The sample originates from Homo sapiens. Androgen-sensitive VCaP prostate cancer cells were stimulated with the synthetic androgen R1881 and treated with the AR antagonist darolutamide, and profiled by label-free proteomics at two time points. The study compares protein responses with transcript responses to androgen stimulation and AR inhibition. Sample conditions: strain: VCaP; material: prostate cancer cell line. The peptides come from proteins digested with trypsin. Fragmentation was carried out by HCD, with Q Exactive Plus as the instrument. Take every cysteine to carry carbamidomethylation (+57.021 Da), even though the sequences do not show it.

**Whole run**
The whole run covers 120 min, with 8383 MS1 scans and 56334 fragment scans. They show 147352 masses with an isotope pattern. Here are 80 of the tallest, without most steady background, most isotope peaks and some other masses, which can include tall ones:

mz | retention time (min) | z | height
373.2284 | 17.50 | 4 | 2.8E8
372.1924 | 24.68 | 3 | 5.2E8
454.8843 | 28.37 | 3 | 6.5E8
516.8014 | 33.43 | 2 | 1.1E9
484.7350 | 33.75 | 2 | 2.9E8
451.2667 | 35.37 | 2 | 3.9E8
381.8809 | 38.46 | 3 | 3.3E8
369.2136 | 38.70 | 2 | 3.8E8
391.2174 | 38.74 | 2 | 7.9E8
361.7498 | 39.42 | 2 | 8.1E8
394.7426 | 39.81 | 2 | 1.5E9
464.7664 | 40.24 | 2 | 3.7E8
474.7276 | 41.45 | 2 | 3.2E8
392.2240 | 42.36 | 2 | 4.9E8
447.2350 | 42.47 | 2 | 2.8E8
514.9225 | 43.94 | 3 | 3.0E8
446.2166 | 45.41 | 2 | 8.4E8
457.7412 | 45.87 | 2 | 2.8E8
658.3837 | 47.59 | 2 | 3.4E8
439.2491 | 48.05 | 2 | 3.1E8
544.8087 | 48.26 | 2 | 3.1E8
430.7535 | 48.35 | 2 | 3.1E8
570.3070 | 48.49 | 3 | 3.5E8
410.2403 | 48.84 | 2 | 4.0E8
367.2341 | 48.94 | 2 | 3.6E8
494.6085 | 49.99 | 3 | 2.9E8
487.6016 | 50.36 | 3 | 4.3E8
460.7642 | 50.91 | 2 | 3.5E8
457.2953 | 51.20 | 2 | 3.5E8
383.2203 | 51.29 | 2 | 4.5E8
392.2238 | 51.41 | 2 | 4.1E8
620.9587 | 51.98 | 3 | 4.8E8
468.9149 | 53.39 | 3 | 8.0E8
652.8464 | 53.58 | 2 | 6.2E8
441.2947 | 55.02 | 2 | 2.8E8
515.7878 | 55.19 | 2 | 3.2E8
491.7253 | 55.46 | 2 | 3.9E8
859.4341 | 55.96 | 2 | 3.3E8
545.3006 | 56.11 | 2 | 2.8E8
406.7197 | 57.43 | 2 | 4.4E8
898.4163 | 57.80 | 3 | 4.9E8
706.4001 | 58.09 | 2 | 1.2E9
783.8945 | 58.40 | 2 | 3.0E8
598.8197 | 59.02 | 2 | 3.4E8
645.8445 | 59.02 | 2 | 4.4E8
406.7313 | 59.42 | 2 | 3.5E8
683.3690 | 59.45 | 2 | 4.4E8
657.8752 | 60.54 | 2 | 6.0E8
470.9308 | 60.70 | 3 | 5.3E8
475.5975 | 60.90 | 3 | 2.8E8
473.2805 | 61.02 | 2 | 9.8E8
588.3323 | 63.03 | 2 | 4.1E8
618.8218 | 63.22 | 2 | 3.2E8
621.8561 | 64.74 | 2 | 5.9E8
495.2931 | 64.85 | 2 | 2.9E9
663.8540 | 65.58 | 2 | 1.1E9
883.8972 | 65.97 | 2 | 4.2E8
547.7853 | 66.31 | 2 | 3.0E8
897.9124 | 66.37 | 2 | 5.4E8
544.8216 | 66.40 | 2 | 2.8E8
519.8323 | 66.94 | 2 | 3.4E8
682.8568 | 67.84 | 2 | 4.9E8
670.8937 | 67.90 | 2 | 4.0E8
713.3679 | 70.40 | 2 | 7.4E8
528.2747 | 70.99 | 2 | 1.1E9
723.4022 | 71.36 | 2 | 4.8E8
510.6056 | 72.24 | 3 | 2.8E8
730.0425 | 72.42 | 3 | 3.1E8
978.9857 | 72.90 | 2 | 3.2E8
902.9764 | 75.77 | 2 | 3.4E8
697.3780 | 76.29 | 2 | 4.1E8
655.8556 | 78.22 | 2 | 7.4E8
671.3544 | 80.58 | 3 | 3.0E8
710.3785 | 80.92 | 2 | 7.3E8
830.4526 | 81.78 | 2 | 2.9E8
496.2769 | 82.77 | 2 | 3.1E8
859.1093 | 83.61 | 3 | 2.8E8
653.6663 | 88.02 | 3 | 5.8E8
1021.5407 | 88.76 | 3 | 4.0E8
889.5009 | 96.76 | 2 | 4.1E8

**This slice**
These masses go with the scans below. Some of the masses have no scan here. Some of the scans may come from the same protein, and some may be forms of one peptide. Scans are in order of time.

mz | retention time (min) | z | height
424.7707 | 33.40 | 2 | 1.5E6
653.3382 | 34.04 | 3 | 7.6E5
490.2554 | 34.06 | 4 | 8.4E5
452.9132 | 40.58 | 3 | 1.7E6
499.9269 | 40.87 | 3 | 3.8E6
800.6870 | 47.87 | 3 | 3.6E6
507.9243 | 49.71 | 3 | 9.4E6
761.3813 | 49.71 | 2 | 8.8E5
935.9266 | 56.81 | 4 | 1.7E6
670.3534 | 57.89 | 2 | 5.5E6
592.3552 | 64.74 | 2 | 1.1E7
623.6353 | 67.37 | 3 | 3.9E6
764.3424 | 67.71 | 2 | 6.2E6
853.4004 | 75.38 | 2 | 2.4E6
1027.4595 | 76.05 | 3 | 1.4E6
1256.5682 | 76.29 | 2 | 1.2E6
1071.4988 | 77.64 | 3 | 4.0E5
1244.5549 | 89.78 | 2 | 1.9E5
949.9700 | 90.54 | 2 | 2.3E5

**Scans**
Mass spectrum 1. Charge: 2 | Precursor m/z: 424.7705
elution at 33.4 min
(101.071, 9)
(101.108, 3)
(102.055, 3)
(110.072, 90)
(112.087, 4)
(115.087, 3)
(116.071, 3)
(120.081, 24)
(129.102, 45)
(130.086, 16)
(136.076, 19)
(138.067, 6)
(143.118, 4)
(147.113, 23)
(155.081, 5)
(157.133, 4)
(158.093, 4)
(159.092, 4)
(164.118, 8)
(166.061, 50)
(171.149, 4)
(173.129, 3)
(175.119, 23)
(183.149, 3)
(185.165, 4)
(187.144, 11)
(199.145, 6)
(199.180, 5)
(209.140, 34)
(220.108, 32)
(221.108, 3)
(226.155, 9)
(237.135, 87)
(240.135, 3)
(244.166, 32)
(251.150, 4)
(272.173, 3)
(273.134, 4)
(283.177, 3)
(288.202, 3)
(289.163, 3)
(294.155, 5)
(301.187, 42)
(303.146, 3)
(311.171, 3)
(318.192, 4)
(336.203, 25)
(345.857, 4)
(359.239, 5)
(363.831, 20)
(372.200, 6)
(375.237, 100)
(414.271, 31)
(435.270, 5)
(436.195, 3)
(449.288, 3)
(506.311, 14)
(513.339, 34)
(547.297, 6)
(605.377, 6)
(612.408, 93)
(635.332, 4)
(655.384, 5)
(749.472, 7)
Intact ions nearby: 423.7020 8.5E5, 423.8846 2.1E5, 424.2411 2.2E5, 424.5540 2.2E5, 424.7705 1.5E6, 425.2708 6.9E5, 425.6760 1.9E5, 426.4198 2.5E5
Fragment annotation: K immonium 101.11, H immonium 110.07, y1-H2O 129.10, y1-NH3 130.09, y1 147.11, internal GP 155.08, internal VV-CO 171.15, internal VV 199.15, a2 209.14, y2-H2O 226.16, b2 237.14, y2 244.17, y3-H2O 283.18, y3 301.19, b3-H2O 318.19, b3 336.20, y7^2+ 375.24, y4 414.27, b4 435.27, internal HVVI 449.29, y5 513.34, b6 605.38, y6 612.41, y7 749.47
Match: VHVVIGPK
Estimated probability: 99%
Protein: Protein prune homolog 2 (PRUNE2, Q8WUY3)

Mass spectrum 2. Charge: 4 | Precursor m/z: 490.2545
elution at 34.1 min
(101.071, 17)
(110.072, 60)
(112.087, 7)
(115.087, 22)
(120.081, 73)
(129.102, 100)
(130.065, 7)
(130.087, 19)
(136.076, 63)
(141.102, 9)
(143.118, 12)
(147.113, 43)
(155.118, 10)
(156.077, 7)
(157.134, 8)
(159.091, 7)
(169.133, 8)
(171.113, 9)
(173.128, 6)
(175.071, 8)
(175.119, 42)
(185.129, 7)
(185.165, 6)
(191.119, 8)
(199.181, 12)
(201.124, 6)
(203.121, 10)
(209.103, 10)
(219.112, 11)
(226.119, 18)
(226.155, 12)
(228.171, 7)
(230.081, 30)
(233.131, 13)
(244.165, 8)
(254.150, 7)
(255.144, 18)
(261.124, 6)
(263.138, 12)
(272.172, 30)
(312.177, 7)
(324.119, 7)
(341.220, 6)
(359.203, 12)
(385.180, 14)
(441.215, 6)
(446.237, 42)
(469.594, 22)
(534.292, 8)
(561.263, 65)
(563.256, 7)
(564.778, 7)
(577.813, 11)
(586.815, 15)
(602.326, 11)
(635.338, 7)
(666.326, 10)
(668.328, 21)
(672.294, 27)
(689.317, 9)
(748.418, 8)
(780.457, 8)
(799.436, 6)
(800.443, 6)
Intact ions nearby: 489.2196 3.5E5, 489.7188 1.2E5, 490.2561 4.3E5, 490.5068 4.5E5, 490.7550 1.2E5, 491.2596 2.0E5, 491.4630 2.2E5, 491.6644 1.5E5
Fragment annotation: Q immonium 101.07, R-NH3 immonium 112.09, F immonium 120.08, y1 175.12, b2 226.16, y2-NH3 255.14, y2 272.17, y3 359.20, y7-NH3^2+ 385.18, y4 446.24, b10-H2O^2+ 534.29, y5 561.26, b11-H2O^2+ 577.81, b11^2+ 586.82, b12^2+ 635.34, y6-NH3 672.29, y6 689.32
Match: KPEKPLFSSASPQDSSPR
Estimated probability: 90%
Protein: Isoform 5 of Nuclear factor 1 B-type (NFIB, O00712-5) (or a close relative)

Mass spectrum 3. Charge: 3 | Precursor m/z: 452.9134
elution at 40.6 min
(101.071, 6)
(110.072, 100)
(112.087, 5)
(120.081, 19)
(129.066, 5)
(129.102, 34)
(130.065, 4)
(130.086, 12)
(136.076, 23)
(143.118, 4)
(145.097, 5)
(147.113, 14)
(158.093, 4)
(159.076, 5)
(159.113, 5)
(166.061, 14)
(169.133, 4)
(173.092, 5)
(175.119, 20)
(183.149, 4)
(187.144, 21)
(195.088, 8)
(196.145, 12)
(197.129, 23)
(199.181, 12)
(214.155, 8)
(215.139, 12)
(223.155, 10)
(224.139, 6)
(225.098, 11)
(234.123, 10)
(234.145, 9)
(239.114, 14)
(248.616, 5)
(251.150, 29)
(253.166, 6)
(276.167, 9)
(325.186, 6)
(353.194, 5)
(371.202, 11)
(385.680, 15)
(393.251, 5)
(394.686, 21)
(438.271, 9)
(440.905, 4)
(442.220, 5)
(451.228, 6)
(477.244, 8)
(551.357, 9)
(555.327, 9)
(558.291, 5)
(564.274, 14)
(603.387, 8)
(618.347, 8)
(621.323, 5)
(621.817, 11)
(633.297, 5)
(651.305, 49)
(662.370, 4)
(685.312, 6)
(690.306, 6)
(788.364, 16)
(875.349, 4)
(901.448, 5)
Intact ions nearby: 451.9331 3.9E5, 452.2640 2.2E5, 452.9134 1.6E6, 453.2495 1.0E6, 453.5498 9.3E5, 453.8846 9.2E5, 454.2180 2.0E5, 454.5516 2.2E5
Fragment annotation: a1 101.07, H immonium 110.07, R-NH3 immonium 112.09, y1-NH3 158.09, y1 175.12, internal LT-CO 187.14, internal LT-H2O 197.13, a2 214.16, internal LT 215.14, internal LH-CO 223.16, b2-H2O 224.14, internal HS 225.10, internal LH 251.15, b3-H2O 325.19, y7-H2O^2+ 385.68, y7^2+ 394.69, b4-H2O 438.27, y8-H2O^2+ 442.22, y8^2+ 451.23, y4 477.24, b5-H2O 551.36, y10^2+ 558.29, y5 564.27, y6-H2O 633.30, y6 651.31, y7 788.36, y8 901.45
Match: QLTLLHSSTNSR
Estimated probability: 99%
Protein: Protein prune homolog 2 (PRUNE2, Q8WUY3)

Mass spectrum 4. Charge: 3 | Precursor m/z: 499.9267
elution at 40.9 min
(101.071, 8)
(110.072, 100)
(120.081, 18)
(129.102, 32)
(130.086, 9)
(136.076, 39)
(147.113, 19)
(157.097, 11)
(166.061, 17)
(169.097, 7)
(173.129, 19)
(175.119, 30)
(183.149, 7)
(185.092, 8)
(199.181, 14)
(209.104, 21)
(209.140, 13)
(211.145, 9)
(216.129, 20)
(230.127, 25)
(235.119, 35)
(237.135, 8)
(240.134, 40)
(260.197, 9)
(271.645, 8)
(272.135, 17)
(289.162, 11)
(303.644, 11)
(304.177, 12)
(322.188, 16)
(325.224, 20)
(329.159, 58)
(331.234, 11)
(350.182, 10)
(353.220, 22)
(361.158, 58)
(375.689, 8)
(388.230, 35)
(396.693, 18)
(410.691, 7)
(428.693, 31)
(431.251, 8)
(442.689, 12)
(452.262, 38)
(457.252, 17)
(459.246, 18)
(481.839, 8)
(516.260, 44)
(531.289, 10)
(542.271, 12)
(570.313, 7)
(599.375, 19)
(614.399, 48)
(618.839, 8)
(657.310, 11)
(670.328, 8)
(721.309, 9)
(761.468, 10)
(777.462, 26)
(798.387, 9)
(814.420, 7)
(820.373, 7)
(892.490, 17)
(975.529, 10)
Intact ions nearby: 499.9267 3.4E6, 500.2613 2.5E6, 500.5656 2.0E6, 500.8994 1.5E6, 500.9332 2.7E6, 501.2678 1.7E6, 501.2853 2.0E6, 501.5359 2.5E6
Fragment annotation: H immonium 110.07, Y immonium 136.08, y1 175.12, b2 209.10, b4^2+ 230.13, y2-NH3 272.14, y2 289.16, b5^2+ 303.64, b3-H2O 304.18, b3 322.19, b6^2+ 361.16, y3 388.23, a4 431.25, b7^2+ 442.69, b4 459.25, y5 614.40, b6-CH4SO 657.31, b6 721.31, y6 777.46, b7-CH4SO 820.37, y7 892.49, y8-CH4SO 975.53
Match: HALHM[Oxidation]DYILVNR
Estimated probability: 99%
Protein: Protein prune homolog 2 (PRUNE2, Q8WUY3)

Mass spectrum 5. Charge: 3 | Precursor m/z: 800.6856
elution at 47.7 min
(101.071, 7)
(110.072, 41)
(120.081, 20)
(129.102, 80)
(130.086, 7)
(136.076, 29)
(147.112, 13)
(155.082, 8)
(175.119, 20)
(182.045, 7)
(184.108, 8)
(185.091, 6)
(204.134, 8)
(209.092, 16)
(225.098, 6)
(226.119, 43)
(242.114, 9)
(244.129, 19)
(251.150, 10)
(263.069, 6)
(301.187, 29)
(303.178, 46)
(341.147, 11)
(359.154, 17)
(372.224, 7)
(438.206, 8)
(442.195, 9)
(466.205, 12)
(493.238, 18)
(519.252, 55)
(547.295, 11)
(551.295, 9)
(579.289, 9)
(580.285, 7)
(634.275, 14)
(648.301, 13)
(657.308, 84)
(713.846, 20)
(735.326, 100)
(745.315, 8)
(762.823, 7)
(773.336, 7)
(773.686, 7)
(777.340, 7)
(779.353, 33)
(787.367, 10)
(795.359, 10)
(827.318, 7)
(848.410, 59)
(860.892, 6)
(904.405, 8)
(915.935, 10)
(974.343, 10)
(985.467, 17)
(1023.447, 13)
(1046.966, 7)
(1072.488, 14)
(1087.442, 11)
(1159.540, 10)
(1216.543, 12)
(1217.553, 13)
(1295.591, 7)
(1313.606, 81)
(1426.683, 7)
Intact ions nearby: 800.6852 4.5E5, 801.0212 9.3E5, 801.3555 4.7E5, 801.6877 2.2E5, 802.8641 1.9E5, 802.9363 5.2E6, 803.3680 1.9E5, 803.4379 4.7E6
Fragment annotation: Q immonium 101.07, H immonium 110.07, F immonium 120.08, internal PG 155.08, y1 175.12, internal SH 225.10, b2-H2O 226.12, internal PGS 242.11, b2 244.13, internal HI 251.15, internal DM[Oxidation] 263.07, y2 303.18, b3-H2O 341.15, b3 359.15, b4-CH4SO 442.20, internal PGSSH 466.21, y8^2+ 493.24, y4 519.25, internal PGSSHI 579.29, y5 634.28, y12-H2O^2+ 648.30, y12^2+ 657.31, y13^2+ 713.85, y6 735.33, precursor-CH4SO^3+ 779.35, y14^2+ 787.37, b7 827.32, y7 848.41, y15^2+ 860.89, y16^2+ 904.41, b8 974.34, y8 985.47, b9-CH4SO 1023.45, y9 1072.49, b9 1087.44, y10 1159.54, y11 1216.54, y11 isotope 1217.55, y12-H2O 1295.59, y12 1313.61, y13 1426.68
Match: DKDM[Oxidation]SSFM[Oxidation]LPGSSHITDSEQR
Estimated probability: 99%
Protein: Protein prune homolog 2 (PRUNE2, Q8WUY3)

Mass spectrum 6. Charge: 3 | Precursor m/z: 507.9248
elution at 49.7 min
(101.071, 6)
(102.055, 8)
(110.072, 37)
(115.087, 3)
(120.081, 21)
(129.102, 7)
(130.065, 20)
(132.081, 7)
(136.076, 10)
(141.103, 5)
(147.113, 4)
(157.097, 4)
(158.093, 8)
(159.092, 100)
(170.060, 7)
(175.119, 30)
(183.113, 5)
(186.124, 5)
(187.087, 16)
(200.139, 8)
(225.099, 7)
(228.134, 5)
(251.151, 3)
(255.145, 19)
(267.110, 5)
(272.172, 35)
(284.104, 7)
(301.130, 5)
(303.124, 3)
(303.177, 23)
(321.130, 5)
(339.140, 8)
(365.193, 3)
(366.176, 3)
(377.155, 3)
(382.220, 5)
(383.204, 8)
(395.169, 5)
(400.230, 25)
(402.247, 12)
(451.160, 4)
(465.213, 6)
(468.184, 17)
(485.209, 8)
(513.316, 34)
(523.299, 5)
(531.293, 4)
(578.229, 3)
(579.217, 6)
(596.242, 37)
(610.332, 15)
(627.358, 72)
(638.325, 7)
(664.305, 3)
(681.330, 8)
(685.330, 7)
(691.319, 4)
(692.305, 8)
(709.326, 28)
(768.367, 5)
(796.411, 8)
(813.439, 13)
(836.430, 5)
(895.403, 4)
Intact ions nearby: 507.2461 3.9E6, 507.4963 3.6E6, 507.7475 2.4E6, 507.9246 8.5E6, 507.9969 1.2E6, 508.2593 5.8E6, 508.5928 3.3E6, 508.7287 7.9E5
Fragment annotation: Q immonium 101.07, E immonium 102.06, H immonium 110.07, y1-NH3 158.09, W immonium 159.09, y1 175.12, internal NI-CO 200.14, internal SH 225.10, internal NI 228.13, y2-NH3 255.15, internal HE 267.11, y2 272.17, internal WN 301.13, b3-H2O 321.13, b3 339.14, internal HEQ-H2O 377.16, y3-H2O 382.22, y3-NH3 383.20, internal HEQ 395.17, y3 400.23, b4-NH3 451.16, b4 468.18, y4 513.32, b5-H2O 578.23, b5-NH3 579.22, b5 596.24, y5-NH3 610.33, y5 627.36, a6 681.33, b6-H2O 691.32, b6-NH3 692.31, b6 709.33, y6-NH3 796.41, y6 813.44, b7 895.40
Match: NSHEQLWNIQPR
Estimated probability: 99%
Protein: Protein prune homolog 2 (PRUNE2, Q8WUY3)
Likely co-fragmented peptide: NVHM[Oxidation]NDNVLHSAFEVGAR, charge 4, m/z 507.25; its peaks: y3 303.18, y4 402.25, y5 531.29, y8 836.43

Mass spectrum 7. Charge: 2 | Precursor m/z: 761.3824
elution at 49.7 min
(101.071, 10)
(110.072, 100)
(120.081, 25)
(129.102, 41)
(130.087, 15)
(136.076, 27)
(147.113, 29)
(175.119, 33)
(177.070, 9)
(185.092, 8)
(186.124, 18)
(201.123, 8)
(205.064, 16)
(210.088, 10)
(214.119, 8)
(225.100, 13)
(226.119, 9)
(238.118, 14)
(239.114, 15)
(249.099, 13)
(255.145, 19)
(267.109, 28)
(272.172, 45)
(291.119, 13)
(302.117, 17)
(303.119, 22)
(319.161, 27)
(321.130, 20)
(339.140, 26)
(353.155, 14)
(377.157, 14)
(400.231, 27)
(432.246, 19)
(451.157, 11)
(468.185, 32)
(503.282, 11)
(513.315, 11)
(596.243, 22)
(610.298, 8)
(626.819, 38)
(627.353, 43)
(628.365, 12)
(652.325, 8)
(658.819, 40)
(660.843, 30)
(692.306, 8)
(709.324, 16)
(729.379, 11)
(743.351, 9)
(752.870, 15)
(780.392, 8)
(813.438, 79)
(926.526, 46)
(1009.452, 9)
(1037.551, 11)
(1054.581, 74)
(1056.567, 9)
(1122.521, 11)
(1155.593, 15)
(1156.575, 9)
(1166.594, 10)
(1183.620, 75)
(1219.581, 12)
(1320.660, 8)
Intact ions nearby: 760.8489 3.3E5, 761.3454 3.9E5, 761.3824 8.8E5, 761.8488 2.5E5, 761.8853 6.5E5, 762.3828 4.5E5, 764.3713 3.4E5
Same neutral mass as scan 6, in a different charge state and at about the same time. Recurring here: scan 6's b5, b6, y1, y2, y3, y4, y5 and y6.
Fragment annotation: Q immonium 101.07, H immonium 110.07, y1 175.12, internal SH 225.10, internal QP 226.12, internal HE-CO 239.11, internal HE-H2O 249.10, y2-NH3 255.15, internal HE 267.11, y2 272.17, b3-H2O 321.13, b3 339.14, y3 400.23, b4-NH3 451.16, b4 468.19, y4 513.32, b5 596.24, y5 627.35, y10-NH3^2+ 652.33, y10^2+ 660.84, b6-NH3 692.31, b6 709.32, precursor-NH3^2+ 752.87, y6 813.44, y7 926.53, b8 1009.45, y8-NH3 1037.55, y8 1054.58, y9-NH3 1166.59, y9 1183.62
Match: NSHEQLWNIQPR
Estimated probability: 99%
Protein: Protein prune homolog 2 (PRUNE2, Q8WUY3)

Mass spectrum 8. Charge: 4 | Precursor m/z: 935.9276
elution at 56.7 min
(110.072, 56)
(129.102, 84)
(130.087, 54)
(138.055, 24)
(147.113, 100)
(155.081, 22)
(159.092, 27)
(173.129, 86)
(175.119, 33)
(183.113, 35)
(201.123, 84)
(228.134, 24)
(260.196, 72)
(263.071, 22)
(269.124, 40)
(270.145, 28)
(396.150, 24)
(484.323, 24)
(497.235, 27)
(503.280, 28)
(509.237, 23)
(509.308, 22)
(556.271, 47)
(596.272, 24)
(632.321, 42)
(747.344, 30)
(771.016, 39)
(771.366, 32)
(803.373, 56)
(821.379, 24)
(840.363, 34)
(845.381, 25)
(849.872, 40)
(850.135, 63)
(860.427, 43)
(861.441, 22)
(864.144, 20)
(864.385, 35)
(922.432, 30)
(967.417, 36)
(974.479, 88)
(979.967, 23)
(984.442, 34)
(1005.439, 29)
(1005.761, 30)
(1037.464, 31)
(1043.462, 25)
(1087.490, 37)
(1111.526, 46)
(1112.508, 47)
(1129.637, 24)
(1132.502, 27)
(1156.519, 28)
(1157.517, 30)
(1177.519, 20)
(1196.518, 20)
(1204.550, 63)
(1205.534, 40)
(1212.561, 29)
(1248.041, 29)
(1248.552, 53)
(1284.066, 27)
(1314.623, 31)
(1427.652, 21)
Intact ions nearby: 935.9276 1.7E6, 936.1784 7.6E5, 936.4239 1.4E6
Fragment annotation: H immonium 110.07, y1-H2O 129.10, y1-NH3 130.09, y1 147.11, internal GP 155.08, W immonium 159.09, a2 173.13, b2-H2O 183.11, b2 201.12, internal NL 228.13, y2 260.20, internal PGN 269.12, b3-H2O 270.15, internal PGNLD 497.24, y4 503.28, y9^2+ 556.27, b7-NH3 596.27, y5 632.32, y6 747.34, y20^3+ 771.02, y21^3+ 803.37, y7 860.43, y16^2+ 922.43, y8 974.48, y26^3+ 1005.44, y19^2+ 1087.49, y9 1111.53, y30^3+ 1132.50, b11-H2O 1156.52, b11-H2O isotope 1157.52, y21^2+ 1204.55, b23-NH3^2+ 1205.53, y10 1212.56, y12 1427.65
Match: ISSGPGNLDM[Oxidation]WASPHTDNSSEINTTHNLDENELK at M+1
Estimated probability: 65%
Alternative assignments: ISSGPGNLDM[Oxidation]WASPHTDN[Deamidated]SSEINTTHNLDENELK, 15%
A deamidated peptide is hard to tell from a heavier isotope of the unmodified one.
Protein: Protein prune homolog 2 (PRUNE2, Q8WUY3), if the peptide is right

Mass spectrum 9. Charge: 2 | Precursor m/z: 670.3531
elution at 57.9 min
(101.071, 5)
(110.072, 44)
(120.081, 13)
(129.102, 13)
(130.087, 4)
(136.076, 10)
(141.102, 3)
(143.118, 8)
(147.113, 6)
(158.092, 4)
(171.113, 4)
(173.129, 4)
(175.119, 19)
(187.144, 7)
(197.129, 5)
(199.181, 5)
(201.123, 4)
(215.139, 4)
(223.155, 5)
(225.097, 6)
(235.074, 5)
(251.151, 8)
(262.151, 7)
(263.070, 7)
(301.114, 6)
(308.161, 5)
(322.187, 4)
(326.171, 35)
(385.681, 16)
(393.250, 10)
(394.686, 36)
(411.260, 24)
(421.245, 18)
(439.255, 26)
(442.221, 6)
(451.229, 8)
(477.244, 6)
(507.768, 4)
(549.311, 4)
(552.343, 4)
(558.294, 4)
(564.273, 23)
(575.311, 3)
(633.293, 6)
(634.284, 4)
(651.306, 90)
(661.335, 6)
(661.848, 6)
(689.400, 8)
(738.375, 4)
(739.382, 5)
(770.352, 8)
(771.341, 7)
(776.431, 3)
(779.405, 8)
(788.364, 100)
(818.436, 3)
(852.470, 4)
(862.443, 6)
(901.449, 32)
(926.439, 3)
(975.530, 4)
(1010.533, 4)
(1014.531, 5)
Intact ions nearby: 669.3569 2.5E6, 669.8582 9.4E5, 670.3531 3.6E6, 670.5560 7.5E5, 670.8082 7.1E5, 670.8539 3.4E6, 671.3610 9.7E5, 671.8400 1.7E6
Against scan 3, this peptide measures about 17.03 Da lighter. The peaks in common include scan 3's y4, y5, y6, y7, y7^2+, y8, y8^2+ and y10^2+.
Fragment annotation: Q immonium 101.07, H immonium 110.07, y1-NH3 158.09, y1 175.12, internal LT-CO 187.14, a2 197.13, internal LT 215.14, internal LH-CO 223.16, internal HS 225.10, internal LH 251.15, y2 262.15, b3-H2O 308.16, b3 326.17, y7-H2O^2+ 385.68, y7^2+ 394.69, a4 411.26, b4-H2O 421.25, b4 439.26, y8-H2O^2+ 442.22, y8^2+ 451.23, y4 477.24, y9^2+ 507.77, b5 552.34, y10^2+ 558.29, y5 564.27, y6-H2O 633.29, y6-NH3 634.28, y6 651.31, b6 689.40, y7-H2O 770.35, y7-NH3 771.34, b7 776.43, y7 788.36, y8 901.45, y9 1014.53
Match: [Gln->pyro-Glu]-QLTLLHSSTNSR
Estimated probability: 99%
Protein: Protein prune homolog 2 (PRUNE2, Q8WUY3)

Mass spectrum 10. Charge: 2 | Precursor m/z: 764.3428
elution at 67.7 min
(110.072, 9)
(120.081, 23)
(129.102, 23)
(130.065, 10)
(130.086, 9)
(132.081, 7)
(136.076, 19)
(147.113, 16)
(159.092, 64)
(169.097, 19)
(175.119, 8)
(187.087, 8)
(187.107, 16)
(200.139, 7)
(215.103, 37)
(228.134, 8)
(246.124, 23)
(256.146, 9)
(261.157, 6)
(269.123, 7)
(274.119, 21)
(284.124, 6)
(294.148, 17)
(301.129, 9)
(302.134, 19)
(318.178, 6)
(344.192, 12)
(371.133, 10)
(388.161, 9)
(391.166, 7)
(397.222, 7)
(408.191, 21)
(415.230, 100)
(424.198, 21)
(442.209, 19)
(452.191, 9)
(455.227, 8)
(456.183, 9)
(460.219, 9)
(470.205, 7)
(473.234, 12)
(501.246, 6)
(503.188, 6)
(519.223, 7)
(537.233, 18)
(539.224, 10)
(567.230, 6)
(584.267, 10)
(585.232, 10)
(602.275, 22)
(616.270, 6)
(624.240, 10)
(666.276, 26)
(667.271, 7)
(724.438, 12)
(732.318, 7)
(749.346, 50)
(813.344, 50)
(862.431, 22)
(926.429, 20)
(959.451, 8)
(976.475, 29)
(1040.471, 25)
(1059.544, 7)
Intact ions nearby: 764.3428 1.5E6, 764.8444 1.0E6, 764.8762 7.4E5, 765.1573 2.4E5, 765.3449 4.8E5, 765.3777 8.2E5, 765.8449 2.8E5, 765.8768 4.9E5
Fragment annotation: F immonium 120.08, y1-H2O 129.10, y1-NH3 130.09, y1 147.11, W immonium 159.09, a2 187.11, b2 215.10, b3-H2O 284.12, y2 294.15, b3 302.13, y3-CH4SO 344.19, internal SWN 388.16, y3-NH3 391.17, y3 408.19, b4-H2O 470.21, y4-CH4SO 473.23, internal SWNL 501.25, internal DSWN 503.19, y4-H2O 519.22, y4 537.23, b5-NH3 585.23, y5-CH4SO 602.28, y5 666.28, y6-CH4SO 749.35, y6 813.34, y7-CH4SO 862.43, y7 926.43, y8-CH4SO 976.48, y8 1040.47
Match: VDSWNLFEENM[Oxidation]K
Estimated probability: 99%
Protein: Protein prune homolog 2 (PRUNE2, Q8WUY3)

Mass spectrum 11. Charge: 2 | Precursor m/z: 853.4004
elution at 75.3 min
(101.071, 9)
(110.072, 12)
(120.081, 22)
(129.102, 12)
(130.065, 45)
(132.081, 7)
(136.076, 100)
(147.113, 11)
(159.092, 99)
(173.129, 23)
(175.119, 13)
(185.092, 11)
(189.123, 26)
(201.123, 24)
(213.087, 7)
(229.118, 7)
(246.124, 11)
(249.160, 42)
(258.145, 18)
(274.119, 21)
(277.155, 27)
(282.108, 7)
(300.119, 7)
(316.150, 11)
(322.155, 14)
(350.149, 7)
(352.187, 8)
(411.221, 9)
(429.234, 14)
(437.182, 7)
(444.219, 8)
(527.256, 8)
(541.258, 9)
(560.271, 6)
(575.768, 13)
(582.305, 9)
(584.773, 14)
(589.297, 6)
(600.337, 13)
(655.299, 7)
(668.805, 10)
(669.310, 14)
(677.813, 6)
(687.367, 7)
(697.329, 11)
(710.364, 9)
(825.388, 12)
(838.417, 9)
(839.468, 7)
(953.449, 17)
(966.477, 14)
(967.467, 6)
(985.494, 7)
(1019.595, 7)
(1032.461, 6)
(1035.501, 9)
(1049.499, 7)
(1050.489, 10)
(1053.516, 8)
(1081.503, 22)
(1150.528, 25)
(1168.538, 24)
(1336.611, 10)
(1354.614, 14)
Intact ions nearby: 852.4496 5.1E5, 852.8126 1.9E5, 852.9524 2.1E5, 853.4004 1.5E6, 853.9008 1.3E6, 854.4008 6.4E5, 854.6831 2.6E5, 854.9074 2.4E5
Fragment annotation: Q immonium 101.07, H immonium 110.07, F immonium 120.08, Y immonium 136.08, W immonium 159.09, a2 185.09, y2 189.12, b2 213.09, internal SW-CO 246.12, internal YL-CO 249.16, internal SW 274.12, internal YL 277.16, b3-H2O 282.11, b3 300.12, internal WY-CO 322.16, internal WY 350.15, y3 352.19, internal SWY 437.18, b9^2+ 541.26, b5 560.27, b10-H2O^2+ 575.77, internal PSFLH 582.31, b10^2+ 584.77, b11-H2O^2+ 668.81, b11-H2O^2+ isotope 669.31, b11^2+ 677.81, b6 697.33, internal PSFLHQ 710.36, b7 825.39, b8 953.45, a9 1053.52, b9 1081.50, b10-H2O 1150.53, b10 1168.54, b11-H2O 1336.61, b11 1354.61
Match: DPSFLHQQQSWYLG
Estimated probability: 99%
Protein: Isoform 5 of Nuclear factor 1 B-type (NFIB, O00712-5)

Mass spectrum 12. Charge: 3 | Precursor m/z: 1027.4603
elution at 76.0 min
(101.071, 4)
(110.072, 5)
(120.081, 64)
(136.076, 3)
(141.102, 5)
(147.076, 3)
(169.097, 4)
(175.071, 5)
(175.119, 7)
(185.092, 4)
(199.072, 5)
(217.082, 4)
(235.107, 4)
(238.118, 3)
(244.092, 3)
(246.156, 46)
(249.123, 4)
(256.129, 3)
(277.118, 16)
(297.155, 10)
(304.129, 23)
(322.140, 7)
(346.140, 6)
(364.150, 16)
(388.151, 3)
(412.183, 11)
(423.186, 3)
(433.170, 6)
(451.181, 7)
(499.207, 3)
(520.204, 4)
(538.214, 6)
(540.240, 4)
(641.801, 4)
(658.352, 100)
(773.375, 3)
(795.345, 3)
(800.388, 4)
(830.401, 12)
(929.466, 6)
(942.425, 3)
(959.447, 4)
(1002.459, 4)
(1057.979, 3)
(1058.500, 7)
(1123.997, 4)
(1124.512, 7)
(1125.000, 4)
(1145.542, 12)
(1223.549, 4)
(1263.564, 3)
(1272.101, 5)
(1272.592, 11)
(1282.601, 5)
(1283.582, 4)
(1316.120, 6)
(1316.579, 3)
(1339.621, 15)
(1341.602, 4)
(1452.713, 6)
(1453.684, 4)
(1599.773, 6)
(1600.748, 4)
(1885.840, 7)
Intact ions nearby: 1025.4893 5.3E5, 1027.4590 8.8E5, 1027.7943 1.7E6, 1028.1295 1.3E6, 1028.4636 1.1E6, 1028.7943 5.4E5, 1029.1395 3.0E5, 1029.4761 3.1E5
Fragment annotation: Q immonium 101.07, H immonium 110.07, F immonium 120.08, internal PA-CO 141.10, a2 147.08, internal PA 169.10, b2 175.07, y1 175.12, internal SP 185.09, internal ES-H2O 199.07, internal ES 217.08, internal SF 235.11, internal SPA-H2O 238.12, internal QD 244.09, y2 246.16, internal FE-CO 249.12, internal SPA 256.13, internal FE 277.12, internal PAQ 297.16, b3-H2O 304.13, b3 322.14, internal SFE-H2O 346.14, internal SFE 364.15, internal PAQD 412.18, a4 423.19, b4-H2O 433.17, b4 451.18, b5-H2O 520.20, b5 538.21, internal PAQDQ 540.24, y12^2+ 641.80, y6 658.35, y7 773.38, y15^2+ 800.39, y8 830.40, y9 929.47, y18^2+ 1002.46, y19-NH3^2+ 1057.98, y10 1058.50, y20^2+ 1124.00, y11 1145.54, y22^2+ 1223.55, y23-NH3^2+ 1263.56, y23^2+ 1272.10, y23^2+ isotope 1272.59, y12 1282.60, y13 1339.62, y14 1452.71, y15 1599.77
Match: SSFESPAQDQSWMFLGHSEVGDPSLDAR
Estimated probability: 99%
Protein: Protein prune homolog 2 (PRUNE2, Q8WUY3)

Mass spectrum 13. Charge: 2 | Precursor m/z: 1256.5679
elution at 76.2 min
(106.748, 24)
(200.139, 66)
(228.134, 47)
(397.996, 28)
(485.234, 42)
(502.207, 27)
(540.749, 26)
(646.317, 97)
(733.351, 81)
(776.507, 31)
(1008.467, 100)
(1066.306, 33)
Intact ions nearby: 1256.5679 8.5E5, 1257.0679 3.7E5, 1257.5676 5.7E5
Fragment annotation: a2 200.14, b2 228.13, b5 485.23, y5 646.32, y6 733.35, y8 1008.47
Match: NIADAWSSSEQESVFQSPESWK
Estimated probability: 60%
Protein: Protein prune homolog 2 (PRUNE2, Q8WUY3), if the peptide is right

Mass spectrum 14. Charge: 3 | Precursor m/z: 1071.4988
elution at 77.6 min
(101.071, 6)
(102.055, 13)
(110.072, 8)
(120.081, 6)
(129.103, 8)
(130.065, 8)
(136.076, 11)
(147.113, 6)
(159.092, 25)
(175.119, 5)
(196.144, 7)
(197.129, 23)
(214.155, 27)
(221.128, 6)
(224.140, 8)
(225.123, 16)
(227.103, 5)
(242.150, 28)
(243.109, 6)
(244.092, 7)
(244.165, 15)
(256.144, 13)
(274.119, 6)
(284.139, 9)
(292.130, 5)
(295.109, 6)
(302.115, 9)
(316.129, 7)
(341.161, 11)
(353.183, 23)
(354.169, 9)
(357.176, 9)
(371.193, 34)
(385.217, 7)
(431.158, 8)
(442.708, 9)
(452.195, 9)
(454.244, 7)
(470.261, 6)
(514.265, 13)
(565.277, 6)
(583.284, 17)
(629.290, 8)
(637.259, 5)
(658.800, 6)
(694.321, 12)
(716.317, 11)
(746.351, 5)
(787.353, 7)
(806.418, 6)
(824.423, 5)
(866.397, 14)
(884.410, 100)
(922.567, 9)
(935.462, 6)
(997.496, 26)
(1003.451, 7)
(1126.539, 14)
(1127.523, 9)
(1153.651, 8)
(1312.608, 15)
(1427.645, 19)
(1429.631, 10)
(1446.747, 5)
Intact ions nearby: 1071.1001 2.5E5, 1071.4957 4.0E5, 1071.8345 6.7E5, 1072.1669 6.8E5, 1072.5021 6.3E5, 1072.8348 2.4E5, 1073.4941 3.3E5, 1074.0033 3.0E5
Fragment annotation: a1 101.07, E immonium 102.06, H immonium 110.07, y1-H2O 129.10, Y immonium 136.08, y1 147.11, W immonium 159.09, a2 214.16, b2-H2O 224.14, b2-NH3 225.12, internal EP 227.10, b2 242.15, internal NQ 243.11, internal PW-CO 256.14, internal DW-CO 274.12, internal PW 284.14, internal YQ 292.13, internal DW 302.12, internal WE 316.13, internal PWG 341.16, b3-H2O 353.18, b3-NH3 354.17, b3 371.19, y3 385.22, internal DWE 431.16, y8^2+ 442.71, internal PWGL 454.24, y4 514.27, internal PWGLE 583.28, y5 629.29, internal PASDEH 637.26, b6-NH3 694.32, y6 716.32, internal PWGLEY 746.35, y7 787.35, b7-H2O 806.42, b7 824.42, y8-H2O 866.40, y8 884.41, b8-H2O 935.46, y9 997.50, y10 1126.54, y11 1312.61, y12 1427.65
Match: QLEPWGLEYQEANQVDWELPASDEHTK
Estimated probability: 99%
Protein: Protein prune homolog 2 (PRUNE2, Q8WUY3)

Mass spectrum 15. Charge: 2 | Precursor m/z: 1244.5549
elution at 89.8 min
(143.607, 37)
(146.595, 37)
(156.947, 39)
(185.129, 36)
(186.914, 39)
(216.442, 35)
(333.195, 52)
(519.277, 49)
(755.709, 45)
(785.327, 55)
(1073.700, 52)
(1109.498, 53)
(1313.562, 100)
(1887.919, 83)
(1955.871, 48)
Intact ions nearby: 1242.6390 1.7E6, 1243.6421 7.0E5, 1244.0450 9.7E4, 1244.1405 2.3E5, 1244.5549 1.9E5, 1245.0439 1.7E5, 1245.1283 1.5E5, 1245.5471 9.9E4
Fragment annotation: y2 333.20, y3 519.28, y9 1109.50, y11 1313.56
Match: NEDNSQLEMLGFSADSTEWWK at M+1
Estimated probability: 55%
Protein: Protein prune homolog 2 (PRUNE2, Q8WUY3), if the peptide is right

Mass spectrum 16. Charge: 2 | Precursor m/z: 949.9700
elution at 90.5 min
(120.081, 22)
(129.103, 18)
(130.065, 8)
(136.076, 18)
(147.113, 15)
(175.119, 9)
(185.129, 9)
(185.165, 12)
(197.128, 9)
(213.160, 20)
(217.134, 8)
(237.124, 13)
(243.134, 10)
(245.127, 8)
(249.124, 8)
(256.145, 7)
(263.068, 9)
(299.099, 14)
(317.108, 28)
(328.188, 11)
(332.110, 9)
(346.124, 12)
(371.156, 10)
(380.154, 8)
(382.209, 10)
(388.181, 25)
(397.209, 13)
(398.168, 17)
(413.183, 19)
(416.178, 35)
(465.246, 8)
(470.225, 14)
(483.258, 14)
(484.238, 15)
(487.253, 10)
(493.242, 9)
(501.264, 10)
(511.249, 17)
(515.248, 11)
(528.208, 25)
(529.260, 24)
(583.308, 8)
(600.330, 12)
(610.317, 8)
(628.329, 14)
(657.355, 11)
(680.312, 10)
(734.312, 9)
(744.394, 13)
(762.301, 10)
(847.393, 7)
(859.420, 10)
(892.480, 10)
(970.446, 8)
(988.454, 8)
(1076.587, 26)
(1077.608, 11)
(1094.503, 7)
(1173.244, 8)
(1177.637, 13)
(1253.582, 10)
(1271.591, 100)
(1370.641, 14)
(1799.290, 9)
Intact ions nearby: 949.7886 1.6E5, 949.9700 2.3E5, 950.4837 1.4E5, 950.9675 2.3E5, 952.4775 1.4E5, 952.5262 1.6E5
Fragment annotation: F immonium 120.08, y1-H2O 129.10, Y immonium 136.08, y1 147.11, internal VL-CO 185.17, internal VP 197.13, internal VL 213.16, b4-H2O 299.10, b4 317.11, internal DVL 328.19, internal EDS 332.11, a5 388.18, y3 397.21, b5-H2O 398.17, internal PWE 413.18, b5 416.18, a6 501.26, b6-H2O 511.25, internal PWED 528.21, b6 529.26, a7 600.33, b7-H2O 610.32, b7 628.33, y5 657.36, y6 744.39, y7 859.42, y8-H2O 970.45, y8 988.45, y10-H2O 1253.58, y10 1271.59, y11 1370.64
Match: GGSDVLVPWEDSFLSYK
Estimated probability: 90%
Protein: Protein prune homolog 2 (PRUNE2, Q8WUY3)

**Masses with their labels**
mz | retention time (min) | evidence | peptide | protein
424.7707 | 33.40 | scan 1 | VHVVIGPK | PRUNE2
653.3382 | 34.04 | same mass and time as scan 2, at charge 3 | KPEKPLFSSASPQDSSPR | NFIB (or a close relative)
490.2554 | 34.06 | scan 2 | KPEKPLFSSASPQDSSPR | NFIB (or a close relative)
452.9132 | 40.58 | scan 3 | QLTLLHSSTNSR | PRUNE2
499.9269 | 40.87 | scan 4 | HALHM[Oxidation]DYILVNR | PRUNE2
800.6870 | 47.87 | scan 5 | DKDM[Oxidation]SSFM[Oxidation]LPGSSHITDSEQR | PRUNE2
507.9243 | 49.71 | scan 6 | NSHEQLWNIQPR | PRUNE2
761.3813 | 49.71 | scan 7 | NSHEQLWNIQPR | PRUNE2
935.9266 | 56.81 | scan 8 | ISSGPGNLDM[Oxidation]WASPHTDNSSEINTTHNLDENELK at M+1 (uncertain) | PRUNE2, if the peptide is right
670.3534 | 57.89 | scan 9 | [Gln->pyro-Glu]-QLTLLHSSTNSR | PRUNE2
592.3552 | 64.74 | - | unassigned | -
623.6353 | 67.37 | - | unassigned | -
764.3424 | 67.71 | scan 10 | VDSWNLFEENM[Oxidation]K | PRUNE2
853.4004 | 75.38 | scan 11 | DPSFLHQQQSWYLG | NFIB
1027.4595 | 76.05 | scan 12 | SSFESPAQDQSWMFLGHSEVGDPSLDAR | PRUNE2
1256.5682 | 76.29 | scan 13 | NIADAWSSSEQESVFQSPESWK (uncertain) | PRUNE2, if the peptide is right
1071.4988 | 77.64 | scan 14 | QLEPWGLEYQEANQVDWELPASDEHTK | PRUNE2
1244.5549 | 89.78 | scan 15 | NEDNSQLEMLGFSADSTEWWK at M+1 (uncertain) | PRUNE2, if the peptide is right
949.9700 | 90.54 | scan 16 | GGSDVLVPWEDSFLSYK | PRUNE2

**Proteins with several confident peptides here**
- Scans 1, 3, 4, 5, 6, 7, 9, 10, 12, 14 and 16: 9 peptides of Protein prune homolog 2 (PRUNE2, Q8WUY3). These scans cover residues 21-28, 916-927, 929-945, 1094-1105, 1171-1197, 1226-1246, 1902-1913, 2544-2555 and 2622-2649 of its 3088 residues. Scans 8, 13 and 15 may belong here too.
- Scans 2 and 11: 2 peptides of Isoform 5 of Nuclear factor 1 B-type (NFIB, O00712-5). These scans cover residues 318-335 and 481-494 of its 494 residues. 1 of the peptides could also come from a close relative.